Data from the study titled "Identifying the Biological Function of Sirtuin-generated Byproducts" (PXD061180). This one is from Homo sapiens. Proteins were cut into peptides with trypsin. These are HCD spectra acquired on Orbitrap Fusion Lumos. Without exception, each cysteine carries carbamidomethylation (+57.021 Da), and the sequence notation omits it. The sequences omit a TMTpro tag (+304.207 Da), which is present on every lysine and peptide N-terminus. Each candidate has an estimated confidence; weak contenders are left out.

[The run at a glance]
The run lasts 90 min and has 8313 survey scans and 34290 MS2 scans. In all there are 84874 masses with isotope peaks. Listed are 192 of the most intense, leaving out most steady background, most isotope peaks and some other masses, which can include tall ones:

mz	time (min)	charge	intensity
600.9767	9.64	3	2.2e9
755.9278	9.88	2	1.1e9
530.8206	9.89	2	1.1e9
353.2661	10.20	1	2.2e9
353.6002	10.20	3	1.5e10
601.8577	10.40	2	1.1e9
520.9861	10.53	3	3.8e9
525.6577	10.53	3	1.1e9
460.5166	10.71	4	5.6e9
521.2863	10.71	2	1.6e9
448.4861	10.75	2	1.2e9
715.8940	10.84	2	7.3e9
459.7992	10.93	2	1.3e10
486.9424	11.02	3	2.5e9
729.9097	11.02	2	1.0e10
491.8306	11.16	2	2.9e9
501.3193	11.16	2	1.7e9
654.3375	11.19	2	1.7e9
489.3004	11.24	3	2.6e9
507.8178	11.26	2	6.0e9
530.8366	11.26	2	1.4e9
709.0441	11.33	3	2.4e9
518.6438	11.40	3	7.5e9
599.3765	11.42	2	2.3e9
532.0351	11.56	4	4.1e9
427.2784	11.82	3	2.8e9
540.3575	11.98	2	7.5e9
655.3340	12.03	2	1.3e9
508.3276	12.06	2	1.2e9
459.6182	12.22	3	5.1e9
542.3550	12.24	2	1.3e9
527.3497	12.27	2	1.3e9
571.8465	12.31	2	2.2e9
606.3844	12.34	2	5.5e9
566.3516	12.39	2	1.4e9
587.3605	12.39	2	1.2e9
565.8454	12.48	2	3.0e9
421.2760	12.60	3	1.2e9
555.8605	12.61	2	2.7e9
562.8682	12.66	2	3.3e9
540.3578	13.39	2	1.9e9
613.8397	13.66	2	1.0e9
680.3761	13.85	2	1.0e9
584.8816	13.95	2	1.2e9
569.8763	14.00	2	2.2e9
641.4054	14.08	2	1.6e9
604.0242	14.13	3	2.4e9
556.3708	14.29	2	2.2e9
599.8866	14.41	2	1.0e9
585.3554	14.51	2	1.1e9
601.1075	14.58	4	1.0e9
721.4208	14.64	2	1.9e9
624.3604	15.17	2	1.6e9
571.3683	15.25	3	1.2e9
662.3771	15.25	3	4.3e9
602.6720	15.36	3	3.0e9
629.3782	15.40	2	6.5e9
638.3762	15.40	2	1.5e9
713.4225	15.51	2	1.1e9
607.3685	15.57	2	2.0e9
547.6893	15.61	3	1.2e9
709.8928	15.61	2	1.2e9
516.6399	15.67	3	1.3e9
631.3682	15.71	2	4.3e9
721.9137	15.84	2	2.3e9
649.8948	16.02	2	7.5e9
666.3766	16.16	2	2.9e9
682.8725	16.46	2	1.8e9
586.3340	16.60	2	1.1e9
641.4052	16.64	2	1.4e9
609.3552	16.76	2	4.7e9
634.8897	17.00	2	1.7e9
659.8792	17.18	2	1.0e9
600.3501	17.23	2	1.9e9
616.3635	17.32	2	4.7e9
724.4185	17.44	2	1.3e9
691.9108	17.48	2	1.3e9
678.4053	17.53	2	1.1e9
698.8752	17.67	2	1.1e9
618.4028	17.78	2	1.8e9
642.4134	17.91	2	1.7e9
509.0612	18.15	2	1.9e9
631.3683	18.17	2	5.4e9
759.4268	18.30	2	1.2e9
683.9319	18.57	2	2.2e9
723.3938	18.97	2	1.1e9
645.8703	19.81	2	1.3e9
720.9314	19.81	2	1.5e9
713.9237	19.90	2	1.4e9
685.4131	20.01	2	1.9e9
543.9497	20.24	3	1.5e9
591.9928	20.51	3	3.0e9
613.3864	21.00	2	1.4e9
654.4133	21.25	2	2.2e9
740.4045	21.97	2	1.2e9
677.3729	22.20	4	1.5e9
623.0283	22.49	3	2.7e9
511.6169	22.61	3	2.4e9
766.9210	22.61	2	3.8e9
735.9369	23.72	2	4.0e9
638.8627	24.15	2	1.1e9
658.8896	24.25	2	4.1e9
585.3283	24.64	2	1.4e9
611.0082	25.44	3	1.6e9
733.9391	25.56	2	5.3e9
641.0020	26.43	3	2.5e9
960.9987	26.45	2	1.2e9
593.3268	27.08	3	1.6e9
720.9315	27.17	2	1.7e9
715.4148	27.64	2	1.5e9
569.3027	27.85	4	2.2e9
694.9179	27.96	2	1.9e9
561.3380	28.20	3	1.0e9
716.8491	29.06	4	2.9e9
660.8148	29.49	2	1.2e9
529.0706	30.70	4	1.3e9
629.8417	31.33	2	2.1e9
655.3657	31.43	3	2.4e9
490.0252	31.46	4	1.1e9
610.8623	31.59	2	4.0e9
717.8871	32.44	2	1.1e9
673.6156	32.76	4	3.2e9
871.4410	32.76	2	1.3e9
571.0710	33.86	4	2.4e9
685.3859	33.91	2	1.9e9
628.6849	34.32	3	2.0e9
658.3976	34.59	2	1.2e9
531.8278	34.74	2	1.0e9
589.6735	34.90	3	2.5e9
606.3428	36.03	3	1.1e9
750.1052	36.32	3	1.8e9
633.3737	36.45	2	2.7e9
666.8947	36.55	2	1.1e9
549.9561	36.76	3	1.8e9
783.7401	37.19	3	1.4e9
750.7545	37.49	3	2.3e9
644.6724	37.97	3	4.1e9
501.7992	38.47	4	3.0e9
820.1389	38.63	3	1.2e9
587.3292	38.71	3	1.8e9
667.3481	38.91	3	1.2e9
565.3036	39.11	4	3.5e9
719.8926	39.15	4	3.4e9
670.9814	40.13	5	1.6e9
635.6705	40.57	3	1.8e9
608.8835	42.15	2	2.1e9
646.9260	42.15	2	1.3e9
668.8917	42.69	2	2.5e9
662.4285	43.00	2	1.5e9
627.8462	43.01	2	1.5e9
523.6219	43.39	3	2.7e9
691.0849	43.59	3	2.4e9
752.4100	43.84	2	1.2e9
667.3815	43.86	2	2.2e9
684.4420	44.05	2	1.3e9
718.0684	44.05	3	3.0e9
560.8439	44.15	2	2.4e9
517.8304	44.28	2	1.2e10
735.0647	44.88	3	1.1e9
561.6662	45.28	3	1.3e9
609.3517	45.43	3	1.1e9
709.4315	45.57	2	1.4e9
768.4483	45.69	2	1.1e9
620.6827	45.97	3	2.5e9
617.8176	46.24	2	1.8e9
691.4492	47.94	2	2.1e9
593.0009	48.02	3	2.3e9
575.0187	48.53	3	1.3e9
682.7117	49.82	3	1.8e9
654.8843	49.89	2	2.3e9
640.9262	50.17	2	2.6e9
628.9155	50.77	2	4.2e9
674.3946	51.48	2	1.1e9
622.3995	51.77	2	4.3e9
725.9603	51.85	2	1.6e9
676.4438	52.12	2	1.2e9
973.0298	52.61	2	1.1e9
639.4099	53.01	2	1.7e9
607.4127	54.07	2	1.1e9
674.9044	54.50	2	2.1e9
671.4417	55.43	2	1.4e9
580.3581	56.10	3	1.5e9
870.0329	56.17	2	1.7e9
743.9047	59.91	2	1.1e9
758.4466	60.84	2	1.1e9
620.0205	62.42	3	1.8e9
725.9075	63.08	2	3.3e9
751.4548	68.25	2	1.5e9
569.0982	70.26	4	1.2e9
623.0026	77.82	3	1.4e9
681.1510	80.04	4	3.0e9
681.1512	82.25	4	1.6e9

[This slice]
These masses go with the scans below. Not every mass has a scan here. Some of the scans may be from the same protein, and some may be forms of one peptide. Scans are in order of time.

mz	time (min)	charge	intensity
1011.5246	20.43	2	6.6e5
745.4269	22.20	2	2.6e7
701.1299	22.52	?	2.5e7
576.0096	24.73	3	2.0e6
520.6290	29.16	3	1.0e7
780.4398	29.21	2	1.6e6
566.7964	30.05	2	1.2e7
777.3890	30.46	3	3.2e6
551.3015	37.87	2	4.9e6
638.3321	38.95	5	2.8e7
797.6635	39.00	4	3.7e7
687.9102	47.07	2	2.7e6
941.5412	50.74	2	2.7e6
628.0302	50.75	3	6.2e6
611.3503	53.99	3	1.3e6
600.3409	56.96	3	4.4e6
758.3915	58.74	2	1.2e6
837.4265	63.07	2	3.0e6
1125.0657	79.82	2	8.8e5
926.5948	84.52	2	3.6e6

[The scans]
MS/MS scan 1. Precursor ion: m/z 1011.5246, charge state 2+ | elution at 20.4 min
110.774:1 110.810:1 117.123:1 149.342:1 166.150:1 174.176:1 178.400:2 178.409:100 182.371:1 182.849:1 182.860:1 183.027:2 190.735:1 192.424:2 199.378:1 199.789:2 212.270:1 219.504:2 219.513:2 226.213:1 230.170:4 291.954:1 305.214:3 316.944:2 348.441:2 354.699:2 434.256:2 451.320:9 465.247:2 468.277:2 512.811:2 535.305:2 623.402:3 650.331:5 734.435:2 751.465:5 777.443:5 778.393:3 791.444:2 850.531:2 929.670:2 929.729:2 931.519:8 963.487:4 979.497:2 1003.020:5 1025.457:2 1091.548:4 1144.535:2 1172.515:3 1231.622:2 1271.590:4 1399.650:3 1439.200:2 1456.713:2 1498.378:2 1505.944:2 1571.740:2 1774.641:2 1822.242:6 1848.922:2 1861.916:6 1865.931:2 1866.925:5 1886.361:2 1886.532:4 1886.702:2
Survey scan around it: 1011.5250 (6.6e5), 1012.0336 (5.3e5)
Possible sequences:
- ETDQSCFVQTAK (99%)
Protein: E3 ubiquitin-protein ligase TRIM36 (TRIM36, Q9NQ86)
Interpreted peaks: 305.214 intact tag; 434.256 b1+; 451.320 y1+; 535.305 b2+; 623.402 y3+; 650.331 b3+; 734.435 y4-NH3+; 751.465 y4+; 778.393 b4+; 850.531 y5+; 1003.020 precursor-NH3++; 1025.457 b6+; 1144.535 a7+; 1172.515 b7+; 1271.590 b8+; 1399.650 b9+; 1571.740 b11+

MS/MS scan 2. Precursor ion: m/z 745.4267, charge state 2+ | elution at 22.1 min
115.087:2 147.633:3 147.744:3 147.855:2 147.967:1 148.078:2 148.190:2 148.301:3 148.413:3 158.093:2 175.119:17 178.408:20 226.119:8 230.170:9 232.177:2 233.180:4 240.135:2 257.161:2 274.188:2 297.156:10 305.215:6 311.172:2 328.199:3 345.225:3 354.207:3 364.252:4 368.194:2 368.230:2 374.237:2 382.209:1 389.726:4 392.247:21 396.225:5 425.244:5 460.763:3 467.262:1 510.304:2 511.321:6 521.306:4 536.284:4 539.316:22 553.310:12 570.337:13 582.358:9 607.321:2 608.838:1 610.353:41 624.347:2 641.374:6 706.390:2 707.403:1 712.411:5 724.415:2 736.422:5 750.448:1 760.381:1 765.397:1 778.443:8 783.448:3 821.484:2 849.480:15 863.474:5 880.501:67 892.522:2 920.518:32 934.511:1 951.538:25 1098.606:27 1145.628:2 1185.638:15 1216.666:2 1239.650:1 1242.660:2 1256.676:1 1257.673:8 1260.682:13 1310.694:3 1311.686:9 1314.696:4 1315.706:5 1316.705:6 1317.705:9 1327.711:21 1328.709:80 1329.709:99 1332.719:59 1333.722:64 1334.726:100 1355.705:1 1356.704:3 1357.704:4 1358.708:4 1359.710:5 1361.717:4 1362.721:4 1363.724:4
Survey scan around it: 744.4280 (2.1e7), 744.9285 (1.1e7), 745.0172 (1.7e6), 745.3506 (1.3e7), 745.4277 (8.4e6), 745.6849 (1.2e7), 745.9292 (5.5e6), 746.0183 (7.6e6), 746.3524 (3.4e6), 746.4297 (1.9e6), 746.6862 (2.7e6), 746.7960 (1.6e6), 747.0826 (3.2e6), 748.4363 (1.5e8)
Possible sequences:
- SFAPAAAPQAVR (99%)
Protein: Probable inactive tRNA-specific adenosine deaminase-like protein 3 (ADAT3, Q96EY9)
Interpreted peaks: 158.093 y1-NH3+; 175.119 y1+; 240.135 int. APA; 257.161 y2-NH3+; 274.188 y2+; 297.156 int. APQ; 305.215 intact tag; 311.172 int. APAA; 328.199 y3-NH3+; 345.225 y3+; 364.252 a1+; 368.194 int. AAPQ; 392.247 b1+; 396.225 int. PQAV; 511.321 a2+; 521.306 b2-H2O+; 536.284 int. PAAAPQ; 539.316 b2+; 553.310 y5-NH3+; 570.337 y5+; 582.358 a3+; 610.353 b3+; 624.347 y6-NH3+; 641.374 y6+; 707.403 b4+; 712.411 y7+; 736.422 precursor-H2O++; 750.448 a5+; 778.443 b5+; 783.448 y8+; 821.484 a6+; 849.480 b6+; 863.474 y9-NH3+; 880.501 y9+; 892.522 a7+; 920.518 b7+; 934.511 y10-NH3+; 951.538 y10+; 1098.606 y11+; 1145.628 b9+; 1216.666 b10+

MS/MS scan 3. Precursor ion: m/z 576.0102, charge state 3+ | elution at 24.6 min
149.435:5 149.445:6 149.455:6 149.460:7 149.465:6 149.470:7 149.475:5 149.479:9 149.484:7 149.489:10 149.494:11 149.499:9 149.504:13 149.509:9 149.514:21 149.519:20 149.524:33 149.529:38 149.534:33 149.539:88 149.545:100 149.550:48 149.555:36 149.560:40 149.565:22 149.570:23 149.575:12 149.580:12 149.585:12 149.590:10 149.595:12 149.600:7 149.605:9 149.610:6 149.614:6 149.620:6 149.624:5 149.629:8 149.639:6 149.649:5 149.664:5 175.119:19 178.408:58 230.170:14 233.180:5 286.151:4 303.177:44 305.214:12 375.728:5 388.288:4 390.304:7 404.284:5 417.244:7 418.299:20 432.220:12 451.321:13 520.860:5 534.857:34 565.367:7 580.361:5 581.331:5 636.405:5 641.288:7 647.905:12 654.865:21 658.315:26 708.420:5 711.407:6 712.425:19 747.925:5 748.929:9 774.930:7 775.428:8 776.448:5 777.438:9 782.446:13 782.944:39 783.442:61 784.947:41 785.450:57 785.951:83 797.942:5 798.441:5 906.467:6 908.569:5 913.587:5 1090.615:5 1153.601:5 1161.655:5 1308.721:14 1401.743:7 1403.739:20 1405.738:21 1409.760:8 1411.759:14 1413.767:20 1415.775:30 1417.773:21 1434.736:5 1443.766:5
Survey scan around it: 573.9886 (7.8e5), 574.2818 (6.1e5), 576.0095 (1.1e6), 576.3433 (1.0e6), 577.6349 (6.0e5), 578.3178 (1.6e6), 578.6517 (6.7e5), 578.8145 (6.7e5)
Possible sequences:
- IFAKPEEQR (99%)
Protein: Nucleolar GTP-binding protein 2 (GNL2, Q13823)
Interpreted peaks: 175.119 y1+; 286.151 y2-NH3+; 303.177 y2+; 305.214 intact tag; 390.304 a1+; 418.299 b1+; 432.220 y3+; 534.857 b4++; 565.367 b2+; 581.331 y7++; 636.405 b3+; 641.288 y5-NH3+; 647.905 b6++; 654.865 y8++; 658.315 y5+; 712.425 b7++; 776.448 b8++; 1090.615 y6+; 1161.655 y7+; 1308.721 y8+

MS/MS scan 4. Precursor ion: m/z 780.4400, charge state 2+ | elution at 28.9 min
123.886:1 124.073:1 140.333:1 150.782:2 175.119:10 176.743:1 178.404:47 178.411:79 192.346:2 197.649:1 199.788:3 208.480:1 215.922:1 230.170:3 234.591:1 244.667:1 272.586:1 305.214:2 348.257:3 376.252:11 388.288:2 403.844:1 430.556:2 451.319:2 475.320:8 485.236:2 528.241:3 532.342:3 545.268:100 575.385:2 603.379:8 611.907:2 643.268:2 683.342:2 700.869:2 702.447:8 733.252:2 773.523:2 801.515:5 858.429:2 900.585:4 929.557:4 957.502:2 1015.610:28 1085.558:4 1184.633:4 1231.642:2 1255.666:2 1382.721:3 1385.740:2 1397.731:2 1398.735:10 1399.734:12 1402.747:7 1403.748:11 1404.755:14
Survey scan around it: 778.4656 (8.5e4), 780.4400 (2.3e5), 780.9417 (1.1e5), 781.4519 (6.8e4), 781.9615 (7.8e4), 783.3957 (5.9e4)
Possible sequences:
- AVGAVVVDPASDR (99%)
Protein: Probable inactive tRNA-specific adenosine deaminase-like protein 3 (ADAT3, Q96EY9)
Interpreted peaks: 175.119 y1+; 305.214 intact tag; 348.257 a1+; 376.252 b1+; 475.320 b2+; 528.241 y5-NH3+; 532.342 b3+; 545.268 y5+; 575.385 a4+; 603.379 b4+; 643.268 y6-NH3+; 702.447 b5+; 773.523 a6+; 801.515 b6+; 858.429 y8+; 900.585 b7+; 957.502 y9+; 1015.610 b8+; 1085.558 y11+; 1184.633 y12+

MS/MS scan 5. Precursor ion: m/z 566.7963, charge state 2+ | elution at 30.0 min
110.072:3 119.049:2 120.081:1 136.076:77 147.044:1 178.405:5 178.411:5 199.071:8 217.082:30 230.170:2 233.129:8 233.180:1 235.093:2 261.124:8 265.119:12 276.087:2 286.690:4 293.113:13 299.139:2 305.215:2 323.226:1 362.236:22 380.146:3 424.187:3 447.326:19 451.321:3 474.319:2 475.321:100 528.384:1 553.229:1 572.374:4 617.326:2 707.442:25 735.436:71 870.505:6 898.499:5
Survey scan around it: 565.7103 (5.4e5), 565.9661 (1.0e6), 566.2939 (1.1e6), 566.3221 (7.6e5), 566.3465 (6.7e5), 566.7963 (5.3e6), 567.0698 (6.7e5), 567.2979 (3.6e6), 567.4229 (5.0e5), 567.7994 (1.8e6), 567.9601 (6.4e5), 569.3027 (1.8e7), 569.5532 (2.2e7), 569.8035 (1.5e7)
Possible sequences:
- GIPYYES (95%)
Protein: Discoidin, CUB and LCCL domain-containing protein 2 (DCBLD2, Q96PD2)
Interpreted peaks: 136.076 immonium Y; 217.082 y2-H2O+; 233.129 int. PY-CO; 235.093 y2+; 261.124 int. PY; 265.119 int. YE-CO; 293.113 int. YE; 305.215 intact tag; 362.236 b1+; 380.146 y3-H2O+; 424.187 int. PYY; 447.326 a2+; 475.321 b2+; 553.229 int. PYYE; 572.374 b3+; 707.442 a4+; 735.436 b4+; 870.505 a5+; 898.499 b5+

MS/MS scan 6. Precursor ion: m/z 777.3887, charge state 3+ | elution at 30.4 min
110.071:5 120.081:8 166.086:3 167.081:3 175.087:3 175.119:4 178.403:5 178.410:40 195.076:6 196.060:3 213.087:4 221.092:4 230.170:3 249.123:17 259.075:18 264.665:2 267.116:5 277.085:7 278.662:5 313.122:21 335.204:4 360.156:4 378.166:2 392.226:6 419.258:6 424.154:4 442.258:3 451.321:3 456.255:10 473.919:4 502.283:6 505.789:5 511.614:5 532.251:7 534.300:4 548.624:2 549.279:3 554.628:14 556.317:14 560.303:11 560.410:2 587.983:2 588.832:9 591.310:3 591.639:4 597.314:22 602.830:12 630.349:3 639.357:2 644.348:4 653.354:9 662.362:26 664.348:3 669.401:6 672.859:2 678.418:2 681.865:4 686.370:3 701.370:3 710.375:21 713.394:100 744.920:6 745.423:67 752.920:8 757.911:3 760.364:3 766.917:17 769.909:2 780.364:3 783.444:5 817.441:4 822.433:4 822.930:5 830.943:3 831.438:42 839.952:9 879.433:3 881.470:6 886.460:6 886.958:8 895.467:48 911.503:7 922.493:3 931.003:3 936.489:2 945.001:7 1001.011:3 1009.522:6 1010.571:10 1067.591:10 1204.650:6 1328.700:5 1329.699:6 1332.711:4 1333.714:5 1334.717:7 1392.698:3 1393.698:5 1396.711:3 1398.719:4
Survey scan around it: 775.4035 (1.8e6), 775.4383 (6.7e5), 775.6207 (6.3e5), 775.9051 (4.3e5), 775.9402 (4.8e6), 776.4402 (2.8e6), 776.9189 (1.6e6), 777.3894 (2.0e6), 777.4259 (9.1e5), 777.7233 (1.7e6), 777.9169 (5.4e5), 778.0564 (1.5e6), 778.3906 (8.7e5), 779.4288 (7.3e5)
Possible sequences:
- NHLNQVGHTGGLEQVEM(ox)F (99%)
Protein: Ubiquitin thioesterase otulin (OTULIN, Q96BN8)
Interpreted peaks: 110.071 immonium H; 120.081 immonium F; 166.086 y1+; 249.123 y2-CH4SO+; 278.662 b2++; 313.122 y2+; 335.204 b3++; 378.166 y3-CH4SO+; 392.226 b4++; 419.258 b1+; 424.154 y3-H2O+; 456.255 b5++; 505.789 b6++; 534.300 b7++; 556.317 b2+; 602.830 b8++; 644.348 b9-H2O++; 653.354 b9++; 669.401 b3+; 672.859 b10-H2O++; 681.865 b10++; 701.370 b11-H2O++; 710.375 b11++; 757.911 b12-H2O++; 766.917 b12++; 783.444 b4+; 822.433 b13-H2O++; 822.930 b13-NH3++; 831.438 b13++; 886.460 b14-H2O++; 886.958 b14-NH3++; 895.467 b14++; 911.503 b5+; 936.489 b15-NH3++; 945.001 b15++; 1001.011 b16-NH3++; 1009.522 b16++; 1010.571 b6+; 1067.591 b7+; 1204.650 b8+

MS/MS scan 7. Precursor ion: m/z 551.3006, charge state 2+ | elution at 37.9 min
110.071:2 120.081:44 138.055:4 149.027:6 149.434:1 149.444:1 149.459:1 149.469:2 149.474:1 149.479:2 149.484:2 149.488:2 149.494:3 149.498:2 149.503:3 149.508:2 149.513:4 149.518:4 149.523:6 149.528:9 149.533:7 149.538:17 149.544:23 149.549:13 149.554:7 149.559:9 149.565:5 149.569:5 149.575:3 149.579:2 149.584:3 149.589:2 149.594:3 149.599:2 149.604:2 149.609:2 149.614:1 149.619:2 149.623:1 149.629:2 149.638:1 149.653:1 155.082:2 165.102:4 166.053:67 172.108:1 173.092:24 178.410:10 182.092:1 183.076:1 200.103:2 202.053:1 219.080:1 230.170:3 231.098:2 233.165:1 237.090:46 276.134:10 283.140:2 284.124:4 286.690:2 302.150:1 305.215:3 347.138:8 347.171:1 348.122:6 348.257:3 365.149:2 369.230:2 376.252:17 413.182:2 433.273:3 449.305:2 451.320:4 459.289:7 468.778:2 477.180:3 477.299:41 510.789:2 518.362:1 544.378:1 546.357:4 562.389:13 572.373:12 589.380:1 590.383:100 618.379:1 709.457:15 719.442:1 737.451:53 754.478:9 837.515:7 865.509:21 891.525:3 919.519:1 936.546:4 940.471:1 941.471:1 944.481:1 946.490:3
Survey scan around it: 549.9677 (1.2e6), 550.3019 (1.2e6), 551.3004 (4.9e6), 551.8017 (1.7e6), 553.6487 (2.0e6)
Possible sequences:
- ATLFQAM(ox) (99%)
Protein: Ubiquitin thioesterase otulin (OTULIN, Q96BN8)
Interpreted peaks: 120.081 immonium F; 166.053 y1+; 172.108 int. QA-CO; 173.092 y2-CH4SO+; 200.103 int. QA; 219.080 y2-H2O+; 237.090 y2+; 276.134 int. FQ; 305.215 intact tag; 347.138 y3-H2O+; 347.171 int. FQA; 348.122 y3-NH3+; 348.257 a1+; 365.149 y3+; 376.252 b1+; 449.305 a2+; 459.289 b2-H2O+; 477.299 b2+; 562.389 a3+; 572.373 b3-H2O+; 590.383 b3+; 709.457 a4+; 719.442 b4-H2O+; 737.451 b4+; 837.515 a5+; 865.509 b5+; 919.519 b6-NH3+; 936.546 b6+

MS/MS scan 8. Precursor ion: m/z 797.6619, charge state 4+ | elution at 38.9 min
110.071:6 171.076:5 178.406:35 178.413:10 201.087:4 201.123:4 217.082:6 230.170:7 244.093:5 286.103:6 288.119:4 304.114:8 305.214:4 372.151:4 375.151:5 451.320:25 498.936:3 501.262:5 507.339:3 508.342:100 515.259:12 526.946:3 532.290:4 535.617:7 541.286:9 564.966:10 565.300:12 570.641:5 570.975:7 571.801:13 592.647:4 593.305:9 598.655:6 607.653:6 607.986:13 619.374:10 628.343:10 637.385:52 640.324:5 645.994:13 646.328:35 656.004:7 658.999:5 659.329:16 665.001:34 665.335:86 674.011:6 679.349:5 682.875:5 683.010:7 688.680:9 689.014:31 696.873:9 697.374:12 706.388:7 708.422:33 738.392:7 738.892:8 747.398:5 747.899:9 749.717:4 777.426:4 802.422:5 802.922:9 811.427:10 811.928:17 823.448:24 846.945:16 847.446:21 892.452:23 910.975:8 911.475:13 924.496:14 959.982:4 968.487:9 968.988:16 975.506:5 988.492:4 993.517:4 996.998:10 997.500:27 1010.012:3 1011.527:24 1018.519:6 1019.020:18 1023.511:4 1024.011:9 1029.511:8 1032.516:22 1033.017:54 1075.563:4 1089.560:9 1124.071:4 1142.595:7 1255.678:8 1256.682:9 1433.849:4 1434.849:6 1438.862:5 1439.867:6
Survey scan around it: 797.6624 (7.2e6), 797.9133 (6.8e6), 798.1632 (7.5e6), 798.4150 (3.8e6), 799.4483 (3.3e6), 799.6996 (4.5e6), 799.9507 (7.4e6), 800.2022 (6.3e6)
Possible sequences:
- GCALADHLLHTQAQDGAISTDAEGK (99%)
Protein: Tripeptidyl-peptidase 2 (TPP2, P29144)
Interpreted peaks: 110.071 immonium H; 201.087 int. AE; 201.123 int. IS; 217.082 int. TD; 244.093 int. QD; 286.103 int. STD-H2O; 288.119 int. TDA; 304.114 int. STD; 305.214 intact tag; 372.151 int. AQDG; 375.151 int. STDA; 451.320 y1+; 508.342 y2+; 515.259 b7++; 541.286 b12+++; 564.966 b13+++; 565.300 b13+++ M+1; 571.801 b8++; 593.305 b3+; 607.653 b14+++; 619.374 y3-H2O+; 628.343 b9++; 637.385 y3+; 645.994 b15+++; 665.001 b16+++; 688.680 b17+++; 696.873 b10++; 697.374 b10++ M+1; 706.388 b4+; 708.422 y4+; 738.392 b11-H2O++; 738.892 b11-H2O++ M+1; 747.398 b11++; 747.899 b11++ M+1; 777.426 b5+; 802.422 b12-H2O++; 802.922 b12-H2O++ M+1; 811.427 b12++; 811.928 b12++ M+1; 823.448 y5+; 846.945 b13++; 847.446 b13++ M+1; 892.452 b6+; 910.975 b14++; 911.475 b14++ M+1; 924.496 y6+; 959.982 b15-NH3++; 968.487 b15++; 968.988 b15++ M+1; 988.492 b16-NH3++; 993.517 y7-H2O+; 996.998 b16++; 1011.527 y7+; 1024.011 b17-NH3++; 1029.511 b7+; 1032.516 b17++; 1033.017 b17++ M+1; 1124.071 b19-NH3++; 1142.595 b8+; 1255.678 b9+; 1256.682 b9+ M+1

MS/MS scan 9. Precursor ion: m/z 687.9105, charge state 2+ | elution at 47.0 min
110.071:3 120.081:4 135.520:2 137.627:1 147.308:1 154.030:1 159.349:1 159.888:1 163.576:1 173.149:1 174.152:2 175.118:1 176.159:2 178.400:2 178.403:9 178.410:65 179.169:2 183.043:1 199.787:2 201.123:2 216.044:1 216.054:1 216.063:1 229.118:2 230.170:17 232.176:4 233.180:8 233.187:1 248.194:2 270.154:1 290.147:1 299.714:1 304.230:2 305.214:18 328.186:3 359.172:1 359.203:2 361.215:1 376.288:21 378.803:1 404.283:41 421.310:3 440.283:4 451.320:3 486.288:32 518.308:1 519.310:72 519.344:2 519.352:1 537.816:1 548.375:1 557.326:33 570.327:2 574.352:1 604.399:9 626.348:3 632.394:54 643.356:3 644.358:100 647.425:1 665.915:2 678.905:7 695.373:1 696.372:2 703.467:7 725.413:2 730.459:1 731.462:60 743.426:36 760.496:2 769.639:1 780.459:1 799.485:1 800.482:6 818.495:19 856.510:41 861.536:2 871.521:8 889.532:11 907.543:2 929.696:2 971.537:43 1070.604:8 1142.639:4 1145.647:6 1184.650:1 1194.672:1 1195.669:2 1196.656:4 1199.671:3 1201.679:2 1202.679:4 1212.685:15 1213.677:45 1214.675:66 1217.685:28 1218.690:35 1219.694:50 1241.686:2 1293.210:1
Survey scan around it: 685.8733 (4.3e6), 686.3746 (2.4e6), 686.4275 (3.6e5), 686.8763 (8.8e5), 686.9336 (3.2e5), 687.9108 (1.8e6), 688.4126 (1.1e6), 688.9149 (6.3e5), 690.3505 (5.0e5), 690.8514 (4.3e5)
Possible sequences:
- VDLVARGQGR (90%)
Protein: Probable inactive tRNA-specific adenosine deaminase-like protein 3 (ADAT3, Q96EY9)
Interpreted peaks: 175.118 y1+; 201.123 int. DL-CO; 229.118 int. DL; 305.214 intact tag; 328.186 int. DLV; 376.288 a1+; 404.283 b1+; 519.310 b2+; 604.399 a3+; 632.394 b3+; 644.358 y6+; 678.905 precursor-H2O++; 703.467 a4+; 731.462 b4+; 743.426 y7+; 856.510 y8+; 971.537 y9+

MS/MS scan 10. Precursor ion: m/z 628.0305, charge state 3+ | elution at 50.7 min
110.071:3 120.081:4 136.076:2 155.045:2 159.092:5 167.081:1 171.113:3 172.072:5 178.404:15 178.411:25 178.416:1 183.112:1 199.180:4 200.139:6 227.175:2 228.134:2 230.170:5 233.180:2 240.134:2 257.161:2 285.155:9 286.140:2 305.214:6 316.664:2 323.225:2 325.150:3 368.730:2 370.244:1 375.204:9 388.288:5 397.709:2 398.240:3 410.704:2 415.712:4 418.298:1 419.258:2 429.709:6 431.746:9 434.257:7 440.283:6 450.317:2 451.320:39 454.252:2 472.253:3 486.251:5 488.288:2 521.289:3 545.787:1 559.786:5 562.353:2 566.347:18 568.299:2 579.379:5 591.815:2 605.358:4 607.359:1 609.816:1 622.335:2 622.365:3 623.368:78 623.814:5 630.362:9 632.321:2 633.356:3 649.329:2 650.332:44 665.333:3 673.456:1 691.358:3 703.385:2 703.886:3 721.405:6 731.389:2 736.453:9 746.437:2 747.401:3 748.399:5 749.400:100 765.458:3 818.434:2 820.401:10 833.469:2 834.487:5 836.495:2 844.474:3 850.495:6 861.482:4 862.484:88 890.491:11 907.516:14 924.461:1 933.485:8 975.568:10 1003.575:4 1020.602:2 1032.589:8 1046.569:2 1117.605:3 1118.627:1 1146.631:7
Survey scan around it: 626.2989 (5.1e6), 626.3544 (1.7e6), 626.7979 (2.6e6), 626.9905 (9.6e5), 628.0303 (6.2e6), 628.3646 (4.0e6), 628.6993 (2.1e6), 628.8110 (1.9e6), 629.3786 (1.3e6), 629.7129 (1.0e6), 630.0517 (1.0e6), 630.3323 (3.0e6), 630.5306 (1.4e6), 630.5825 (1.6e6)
Possible sequences:
- ESEVLIGNLGDK (99%)
Protein: Exocyst complex component 4 (EXOC4, Q96A65)
Interpreted peaks: 171.113 int. IG; 172.072 int. GN; 199.180 int. LI-CO; 200.139 int. NL-CO; 227.175 int. LI; 228.134 int. NL; 285.155 int. IGN; 286.140 int. LGD; 305.214 intact tag; 368.730 y4++; 398.240 int. LIGN; 434.257 b1+; 451.320 y1+; 521.289 b2+; 566.347 y2+; 605.358 y3-H2O+; 622.335 a3+; 623.368 y3+; 632.321 b3-H2O+; 650.332 b3+; 721.405 a4+; 731.389 b4-H2O+; 736.453 y4+; 749.400 b4+; 833.469 y5-NH3+; 834.487 a5+; 844.474 b5-H2O+; 850.495 y5+; 862.484 b5+; 890.491 y6-NH3+; 907.516 y6+; 975.568 b6+; 1003.575 y7-NH3+; 1020.602 y7+; 1032.589 b7+; 1146.631 b8+

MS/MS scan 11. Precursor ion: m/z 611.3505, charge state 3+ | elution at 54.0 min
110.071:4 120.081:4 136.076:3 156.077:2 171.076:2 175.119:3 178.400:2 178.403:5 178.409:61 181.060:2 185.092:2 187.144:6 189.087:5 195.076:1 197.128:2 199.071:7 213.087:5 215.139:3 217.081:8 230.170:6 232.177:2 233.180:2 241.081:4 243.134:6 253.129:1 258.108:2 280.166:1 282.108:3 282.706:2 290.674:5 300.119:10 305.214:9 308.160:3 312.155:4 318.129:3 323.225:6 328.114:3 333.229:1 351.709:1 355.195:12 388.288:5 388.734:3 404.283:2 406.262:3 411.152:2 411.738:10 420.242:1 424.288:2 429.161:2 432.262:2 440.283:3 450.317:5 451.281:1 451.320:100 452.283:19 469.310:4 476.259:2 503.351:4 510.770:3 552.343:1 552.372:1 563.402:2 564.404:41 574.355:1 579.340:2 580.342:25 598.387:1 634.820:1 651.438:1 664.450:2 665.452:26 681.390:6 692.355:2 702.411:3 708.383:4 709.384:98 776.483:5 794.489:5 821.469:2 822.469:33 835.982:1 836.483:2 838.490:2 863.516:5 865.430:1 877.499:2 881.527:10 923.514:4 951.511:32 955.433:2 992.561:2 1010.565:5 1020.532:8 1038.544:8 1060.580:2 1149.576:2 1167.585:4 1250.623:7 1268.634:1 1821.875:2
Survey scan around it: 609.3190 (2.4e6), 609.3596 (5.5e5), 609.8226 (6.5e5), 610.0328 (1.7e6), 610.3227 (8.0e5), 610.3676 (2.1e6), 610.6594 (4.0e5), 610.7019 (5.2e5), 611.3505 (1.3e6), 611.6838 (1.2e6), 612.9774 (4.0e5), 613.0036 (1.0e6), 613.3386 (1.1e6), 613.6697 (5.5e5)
Possible sequences:
- FQELESETLK (99%)
Protein: Prostatic acid phosphatase (ACP3, P15309)
Interpreted peaks: 120.081 immonium F; 187.144 int. TL-CO; 189.087 int. ES-CO; 197.128 int. TL-H2O; 199.071 int. ES-H2O; 215.139 int. TL; 217.081 int. ES; 243.134 int. EL; 258.108 int. QE; 282.706 y2++; 300.119 int. SET-H2O; 305.214 intact tag; 318.129 int. SET; 333.229 y3++; 424.288 a1+; 432.262 y5-H2O++; 451.320 y1+; 452.283 b1+; 552.343 a2+; 564.404 y2+; 580.342 b2+; 665.452 y3+; 681.390 a3+; 692.355 b3-NH3+; 709.384 b3+; 776.483 y4-H2O+; 794.489 y4+; 822.469 b4+; 863.516 y5-H2O+; 881.527 y5+; 923.514 a5+; 951.511 b5+; 992.561 y6-H2O+; 1010.565 y6+; 1020.532 b6-H2O+; 1038.544 b6+; 1149.576 b7-H2O+; 1167.585 b7+; 1250.623 b8-H2O+; 1268.634 b8+

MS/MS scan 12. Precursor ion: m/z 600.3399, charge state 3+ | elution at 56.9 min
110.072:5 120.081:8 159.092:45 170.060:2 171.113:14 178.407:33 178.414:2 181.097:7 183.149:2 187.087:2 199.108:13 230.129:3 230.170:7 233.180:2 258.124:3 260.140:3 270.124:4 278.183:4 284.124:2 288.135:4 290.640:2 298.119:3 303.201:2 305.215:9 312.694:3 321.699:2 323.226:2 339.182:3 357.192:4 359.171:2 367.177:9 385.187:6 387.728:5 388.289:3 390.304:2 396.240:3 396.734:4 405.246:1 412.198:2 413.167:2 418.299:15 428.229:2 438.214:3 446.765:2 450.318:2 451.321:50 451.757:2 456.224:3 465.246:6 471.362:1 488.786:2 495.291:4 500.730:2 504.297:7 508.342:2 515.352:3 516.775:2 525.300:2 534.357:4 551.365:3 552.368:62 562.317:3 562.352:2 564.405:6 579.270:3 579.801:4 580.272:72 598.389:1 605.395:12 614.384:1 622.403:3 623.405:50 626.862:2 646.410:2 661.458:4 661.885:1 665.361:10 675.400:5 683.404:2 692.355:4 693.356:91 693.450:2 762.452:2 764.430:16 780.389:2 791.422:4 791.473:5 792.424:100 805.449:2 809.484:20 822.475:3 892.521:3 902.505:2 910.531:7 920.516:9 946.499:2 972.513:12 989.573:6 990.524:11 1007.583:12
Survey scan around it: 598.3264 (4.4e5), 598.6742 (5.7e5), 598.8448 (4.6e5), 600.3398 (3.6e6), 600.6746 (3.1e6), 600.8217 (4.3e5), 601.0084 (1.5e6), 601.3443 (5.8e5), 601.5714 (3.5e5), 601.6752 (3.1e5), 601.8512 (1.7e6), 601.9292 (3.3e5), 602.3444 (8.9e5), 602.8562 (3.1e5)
Possible sequences:
- CDLVPTWATK (99%)
Protein: Nucleolar GTP-binding protein 2 (GNL2, Q13823)
Interpreted peaks: 159.092 immonium W; 171.113 int. PT-CO; 181.097 int. PT-H2O; 199.108 int. PT; 230.129 int. WA-CO; 258.124 int. WA; 260.140 int. TW-CO; 270.124 int. TW-H2O; 288.135 int. TW; 303.201 y3-H2O++; 305.215 intact tag; 359.171 int. TWA; 367.177 int. PTW-H2O; 385.187 int. PTW; 396.240 y4-H2O++; 396.734 y4-NH3++; 405.246 y4++; 446.765 y5-H2O++; 451.321 y1+; 456.224 int. PTWA; 465.246 b1+; 495.291 y6-H2O++; 504.297 y6++; 534.357 y2-H2O+; 552.368 y2+; 580.272 b2+; 605.395 y3-H2O+; 623.405 y3+; 665.361 a3+; 693.356 b3+; 764.430 a4+; 791.473 y4-H2O+; 792.424 b4+; 809.484 y4+; 892.521 y5-H2O+; 910.531 y5+; 972.513 b6-H2O+; 989.573 y6-H2O+; 990.524 b6+; 1007.583 y6+

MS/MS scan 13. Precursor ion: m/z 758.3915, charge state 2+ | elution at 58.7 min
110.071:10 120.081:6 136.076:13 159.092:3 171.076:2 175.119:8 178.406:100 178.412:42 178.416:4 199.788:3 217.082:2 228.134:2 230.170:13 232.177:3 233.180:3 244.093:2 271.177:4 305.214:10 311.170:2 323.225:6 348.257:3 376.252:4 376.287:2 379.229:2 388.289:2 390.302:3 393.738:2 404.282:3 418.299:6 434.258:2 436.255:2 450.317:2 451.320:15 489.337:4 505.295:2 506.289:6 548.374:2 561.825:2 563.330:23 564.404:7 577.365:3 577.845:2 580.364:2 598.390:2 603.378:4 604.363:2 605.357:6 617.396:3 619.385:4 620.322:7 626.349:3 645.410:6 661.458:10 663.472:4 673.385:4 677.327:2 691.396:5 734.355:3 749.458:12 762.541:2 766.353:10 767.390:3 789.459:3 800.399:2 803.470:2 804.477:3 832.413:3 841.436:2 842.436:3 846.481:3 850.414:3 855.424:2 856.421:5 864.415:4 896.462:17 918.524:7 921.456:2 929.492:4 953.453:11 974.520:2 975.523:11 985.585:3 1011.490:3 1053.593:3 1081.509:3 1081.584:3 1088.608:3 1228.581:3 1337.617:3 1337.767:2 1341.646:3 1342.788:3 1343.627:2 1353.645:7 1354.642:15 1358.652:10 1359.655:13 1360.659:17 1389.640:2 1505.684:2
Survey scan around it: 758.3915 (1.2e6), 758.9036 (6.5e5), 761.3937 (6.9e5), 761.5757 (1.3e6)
Possible sequences:
- AEDFADQFLR (99%)
Protein: Surfeit locus protein 4 (SURF4, O15260)
Interpreted peaks: 120.081 immonium F; 175.119 y1+; 271.177 y2-NH3+; 305.214 intact tag; 348.257 a1+; 376.252 b1+; 505.295 b2+; 563.330 y4+; 620.322 b3+; 767.390 b4+; 896.462 y7+; 953.453 b6+; 1011.490 y8+; 1081.509 b7+; 1228.581 b8+

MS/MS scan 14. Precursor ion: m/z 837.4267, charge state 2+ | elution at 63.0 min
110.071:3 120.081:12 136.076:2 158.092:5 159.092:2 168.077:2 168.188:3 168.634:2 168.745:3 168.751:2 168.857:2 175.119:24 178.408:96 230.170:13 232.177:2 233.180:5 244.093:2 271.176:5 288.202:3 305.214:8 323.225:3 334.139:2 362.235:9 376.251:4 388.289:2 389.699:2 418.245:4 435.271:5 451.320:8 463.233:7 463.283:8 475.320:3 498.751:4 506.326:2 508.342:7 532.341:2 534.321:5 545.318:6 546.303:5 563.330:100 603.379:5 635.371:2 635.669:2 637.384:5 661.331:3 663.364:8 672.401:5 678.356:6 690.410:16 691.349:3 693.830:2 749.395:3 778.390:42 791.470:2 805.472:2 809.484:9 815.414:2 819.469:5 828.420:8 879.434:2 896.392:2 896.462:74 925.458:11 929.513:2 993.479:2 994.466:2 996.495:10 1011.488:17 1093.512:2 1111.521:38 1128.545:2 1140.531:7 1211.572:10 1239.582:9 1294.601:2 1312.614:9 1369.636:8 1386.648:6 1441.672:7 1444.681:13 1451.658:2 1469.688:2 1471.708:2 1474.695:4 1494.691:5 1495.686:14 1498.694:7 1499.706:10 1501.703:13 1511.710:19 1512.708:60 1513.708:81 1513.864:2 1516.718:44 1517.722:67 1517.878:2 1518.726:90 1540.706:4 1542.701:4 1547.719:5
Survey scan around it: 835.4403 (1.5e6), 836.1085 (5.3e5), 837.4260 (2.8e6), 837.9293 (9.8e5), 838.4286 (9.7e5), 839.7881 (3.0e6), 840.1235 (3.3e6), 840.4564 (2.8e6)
Compared with scan 13, this peptide measures about 158.07 Da heavier. Shared peaks include that scan's y1+, y4+, y7+ and y8+. Shifted by that mass: scan 13's b1+ to 534.321 (b3+ here), b2+ to 663.364 (b4+ here), b3+ to 778.390 (b5+ here), b4+ to 925.458 (b6+ here), b6+ to 1111.521 (b8+ here).
Possible sequences:
- GTAEDFADQFLR (99%)
Protein: Surfeit locus protein 4 (SURF4, O15260)
Interpreted peaks: 120.081 immonium F; 158.092 y1-NH3+; 175.119 y1+; 244.093 int. DQ; 271.176 y2-NH3+; 288.202 y2+; 305.214 intact tag; 334.139 int. DFA; 362.235 b1+; 418.245 y3-NH3+; 435.271 y3+; 463.283 b2+; 506.326 a3+; 534.321 b3+; 545.318 y4-H2O+; 546.303 y4-NH3+; 563.330 y4+; 635.371 a4+; 661.331 y5-NH3+; 663.364 b4+; 678.356 y5+; 749.395 y6+; 778.390 b5+; 828.420 precursor-H2O++; 879.434 y7-NH3+; 896.462 y7+; 925.458 b6+; 993.479 y8-H2O+; 994.466 y8-NH3+; 996.495 b7+; 1011.488 y8+; 1093.512 b8-H2O+; 1111.521 b8+; 1140.531 y9+; 1211.572 y10+; 1239.582 b9+; 1294.601 y11-H2O+; 1312.614 y11+; 1386.648 b10+

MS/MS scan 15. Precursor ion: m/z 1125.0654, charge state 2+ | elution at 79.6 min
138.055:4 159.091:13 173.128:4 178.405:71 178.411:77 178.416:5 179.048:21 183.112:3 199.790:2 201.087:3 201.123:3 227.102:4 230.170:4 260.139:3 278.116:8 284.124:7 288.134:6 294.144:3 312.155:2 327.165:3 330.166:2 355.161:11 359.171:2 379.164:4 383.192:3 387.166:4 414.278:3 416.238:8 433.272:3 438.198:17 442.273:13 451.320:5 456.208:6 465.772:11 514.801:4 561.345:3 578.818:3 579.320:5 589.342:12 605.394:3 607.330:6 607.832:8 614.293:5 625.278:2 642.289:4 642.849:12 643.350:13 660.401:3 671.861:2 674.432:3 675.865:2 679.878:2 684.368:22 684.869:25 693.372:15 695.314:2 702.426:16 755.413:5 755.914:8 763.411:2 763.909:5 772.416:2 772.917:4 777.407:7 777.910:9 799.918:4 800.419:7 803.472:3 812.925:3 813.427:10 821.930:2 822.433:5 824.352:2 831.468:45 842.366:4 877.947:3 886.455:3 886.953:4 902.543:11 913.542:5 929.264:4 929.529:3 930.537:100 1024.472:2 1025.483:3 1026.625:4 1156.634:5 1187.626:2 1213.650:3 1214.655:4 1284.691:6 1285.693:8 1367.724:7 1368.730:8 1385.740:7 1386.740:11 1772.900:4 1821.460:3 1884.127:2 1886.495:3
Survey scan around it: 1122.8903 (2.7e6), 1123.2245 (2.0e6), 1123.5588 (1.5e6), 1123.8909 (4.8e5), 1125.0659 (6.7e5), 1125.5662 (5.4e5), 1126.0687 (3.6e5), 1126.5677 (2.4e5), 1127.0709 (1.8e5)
Possible sequences:
- HFIEVPEGATWAEVTVC (99%)
Protein: Tripeptidyl-peptidase 2 (TPP2, P29144)
Interpreted peaks: 159.091 immonium W; 179.048 y1+; 278.116 y2+; 284.124 int. PEG; 312.155 int. EVT-H2O; 330.166 int. EVT; 355.161 int. PEGA; 359.171 int. ATW; 379.164 y3+; 383.192 int. VPEG; 387.166 int. WAE; 414.278 a1+; 442.273 b1+; 456.208 int. PEGAT; 561.345 a2+; 589.342 b2+; 607.330 b8++; 607.832 b8++ M+1; 642.289 int. PEGATW; 642.849 b9++; 643.350 b9++ M+1; 674.432 a3+; 684.368 b10-H2O++; 684.869 b10-H2O++ M+1; 693.372 b10++; 702.426 b3+; 777.407 b11-H2O++; 777.910 b11-H2O++ M+1; 803.472 a4+; 812.925 b12-H2O++; 821.930 b12++; 822.433 b12++ M+1; 831.468 b4+; 886.455 b13++; 886.953 b13++ M+1; 902.543 a5+; 930.537 b5+; 1156.634 b7+; 1213.650 b8+; 1214.655 b8+ M+1; 1284.691 b9+; 1285.693 b9+ M+1; 1367.724 b10-H2O+; 1368.730 b10-H2O+ M+1; 1385.740 b10+; 1386.740 b10+ M+1

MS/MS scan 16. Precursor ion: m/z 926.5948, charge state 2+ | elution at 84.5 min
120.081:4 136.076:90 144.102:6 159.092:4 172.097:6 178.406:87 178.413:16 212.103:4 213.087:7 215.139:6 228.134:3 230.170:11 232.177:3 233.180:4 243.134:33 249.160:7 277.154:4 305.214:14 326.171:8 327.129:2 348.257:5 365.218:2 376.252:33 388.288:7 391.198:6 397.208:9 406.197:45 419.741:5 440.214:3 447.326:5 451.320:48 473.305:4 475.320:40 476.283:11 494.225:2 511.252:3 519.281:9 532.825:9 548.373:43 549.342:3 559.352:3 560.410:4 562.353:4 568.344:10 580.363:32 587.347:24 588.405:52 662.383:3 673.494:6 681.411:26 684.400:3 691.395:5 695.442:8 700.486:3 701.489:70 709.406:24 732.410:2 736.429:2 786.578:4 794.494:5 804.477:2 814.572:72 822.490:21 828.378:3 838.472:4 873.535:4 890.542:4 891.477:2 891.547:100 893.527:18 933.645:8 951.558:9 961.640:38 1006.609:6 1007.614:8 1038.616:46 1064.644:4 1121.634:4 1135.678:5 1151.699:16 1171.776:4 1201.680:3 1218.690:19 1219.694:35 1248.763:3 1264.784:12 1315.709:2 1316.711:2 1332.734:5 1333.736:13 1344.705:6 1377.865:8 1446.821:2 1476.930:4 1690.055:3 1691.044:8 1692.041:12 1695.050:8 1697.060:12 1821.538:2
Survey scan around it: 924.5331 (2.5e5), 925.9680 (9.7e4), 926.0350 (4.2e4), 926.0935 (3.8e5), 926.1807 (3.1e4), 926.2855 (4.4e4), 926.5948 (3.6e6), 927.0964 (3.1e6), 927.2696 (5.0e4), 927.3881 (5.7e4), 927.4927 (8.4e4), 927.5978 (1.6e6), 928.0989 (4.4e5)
Possible sequences:
- AVLLLFPITEK (99%)
Protein: Ubiquitin carboxyl-terminal hydrolase isozyme L3 (UCHL3, P15374)
Interpreted peaks: 120.081 immonium F; 215.139 int. IT; 305.214 intact tag; 348.257 a1+; 376.252 b1+; 447.326 a2+; 451.320 y1+; 475.320 b2+; 560.410 a3+; 562.353 y2-H2O+; 580.363 y2+; 588.405 b3+; 673.494 a4+; 681.411 y3+; 701.489 b4+; 786.578 a5+; 794.494 y4+; 814.572 b5+; 873.535 y5-H2O+; 891.547 y5+; 933.645 a6+; 961.640 b6+; 1038.616 y6+; 1151.699 y7+; 1171.776 b8+; 1264.784 y8+; 1377.865 y9+; 1476.930 y10+

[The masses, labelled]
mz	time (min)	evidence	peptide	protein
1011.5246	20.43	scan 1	ETDQSCFVQTAK	TRIM36
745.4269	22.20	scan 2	SFAPAAAPQAVR	ADAT3
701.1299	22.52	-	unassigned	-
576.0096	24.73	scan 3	IFAKPEEQR	GNL2
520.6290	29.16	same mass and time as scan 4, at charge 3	AVGAVVVDPASDR	ADAT3
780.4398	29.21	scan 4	AVGAVVVDPASDR	ADAT3
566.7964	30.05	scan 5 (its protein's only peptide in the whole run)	GIPYYES	DCBLD2 (rests on one peptide)
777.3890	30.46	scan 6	NHLNQVGHTGGLEQVEM(ox)F	OTULIN
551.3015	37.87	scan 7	ATLFQAM(ox)	OTULIN
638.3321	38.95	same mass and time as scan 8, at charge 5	GCALADHLLHTQAQDGAISTDAEGK	TPP2
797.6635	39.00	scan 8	GCALADHLLHTQAQDGAISTDAEGK	TPP2
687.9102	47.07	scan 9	VDLVARGQGR	ADAT3
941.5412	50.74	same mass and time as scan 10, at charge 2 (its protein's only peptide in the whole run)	ESEVLIGNLGDK	EXOC4 (rests on one peptide)
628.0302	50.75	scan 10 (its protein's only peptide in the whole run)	ESEVLIGNLGDK	EXOC4 (rests on one peptide)
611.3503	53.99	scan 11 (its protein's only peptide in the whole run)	FQELESETLK	ACP3 (rests on one peptide)
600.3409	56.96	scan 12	CDLVPTWATK	GNL2
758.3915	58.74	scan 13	AEDFADQFLR	SURF4
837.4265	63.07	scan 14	GTAEDFADQFLR	SURF4
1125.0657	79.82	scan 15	HFIEVPEGATWAEVTVC	TPP2
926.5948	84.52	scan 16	AVLLLFPITEK	UCHL3

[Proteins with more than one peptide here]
- Scans 2, 4 and 9: 3 peptides of Probable inactive tRNA-specific adenosine deaminase-like protein 3 (ADAT3, Q96EY9). These scans cover residues 194-206, 229-238 and 250-261 of its 351 residues.
- Scans 3 and 12: 2 peptides of Nucleolar GTP-binding protein 2 (GNL2, Q13823). These scans cover residues 257-266 and 632-640 of its 731 residues.
- Scans 6 and 7: 2 peptides of Ubiquitin thioesterase otulin (OTULIN, Q96BN8). These scans cover residues 133-139 and 275-292 of its 352 residues.
- Scans 8 and 15: 2 peptides of Tripeptidyl-peptidase 2 (TPP2, P29144). These scans cover residues 662-678 and 1128-1152 of its 1249 residues.
- Scans 13 and 14: 2 peptides of Surfeit locus protein 4 (SURF4, O15260). These scans cover residues 8-19 of its 269 residues.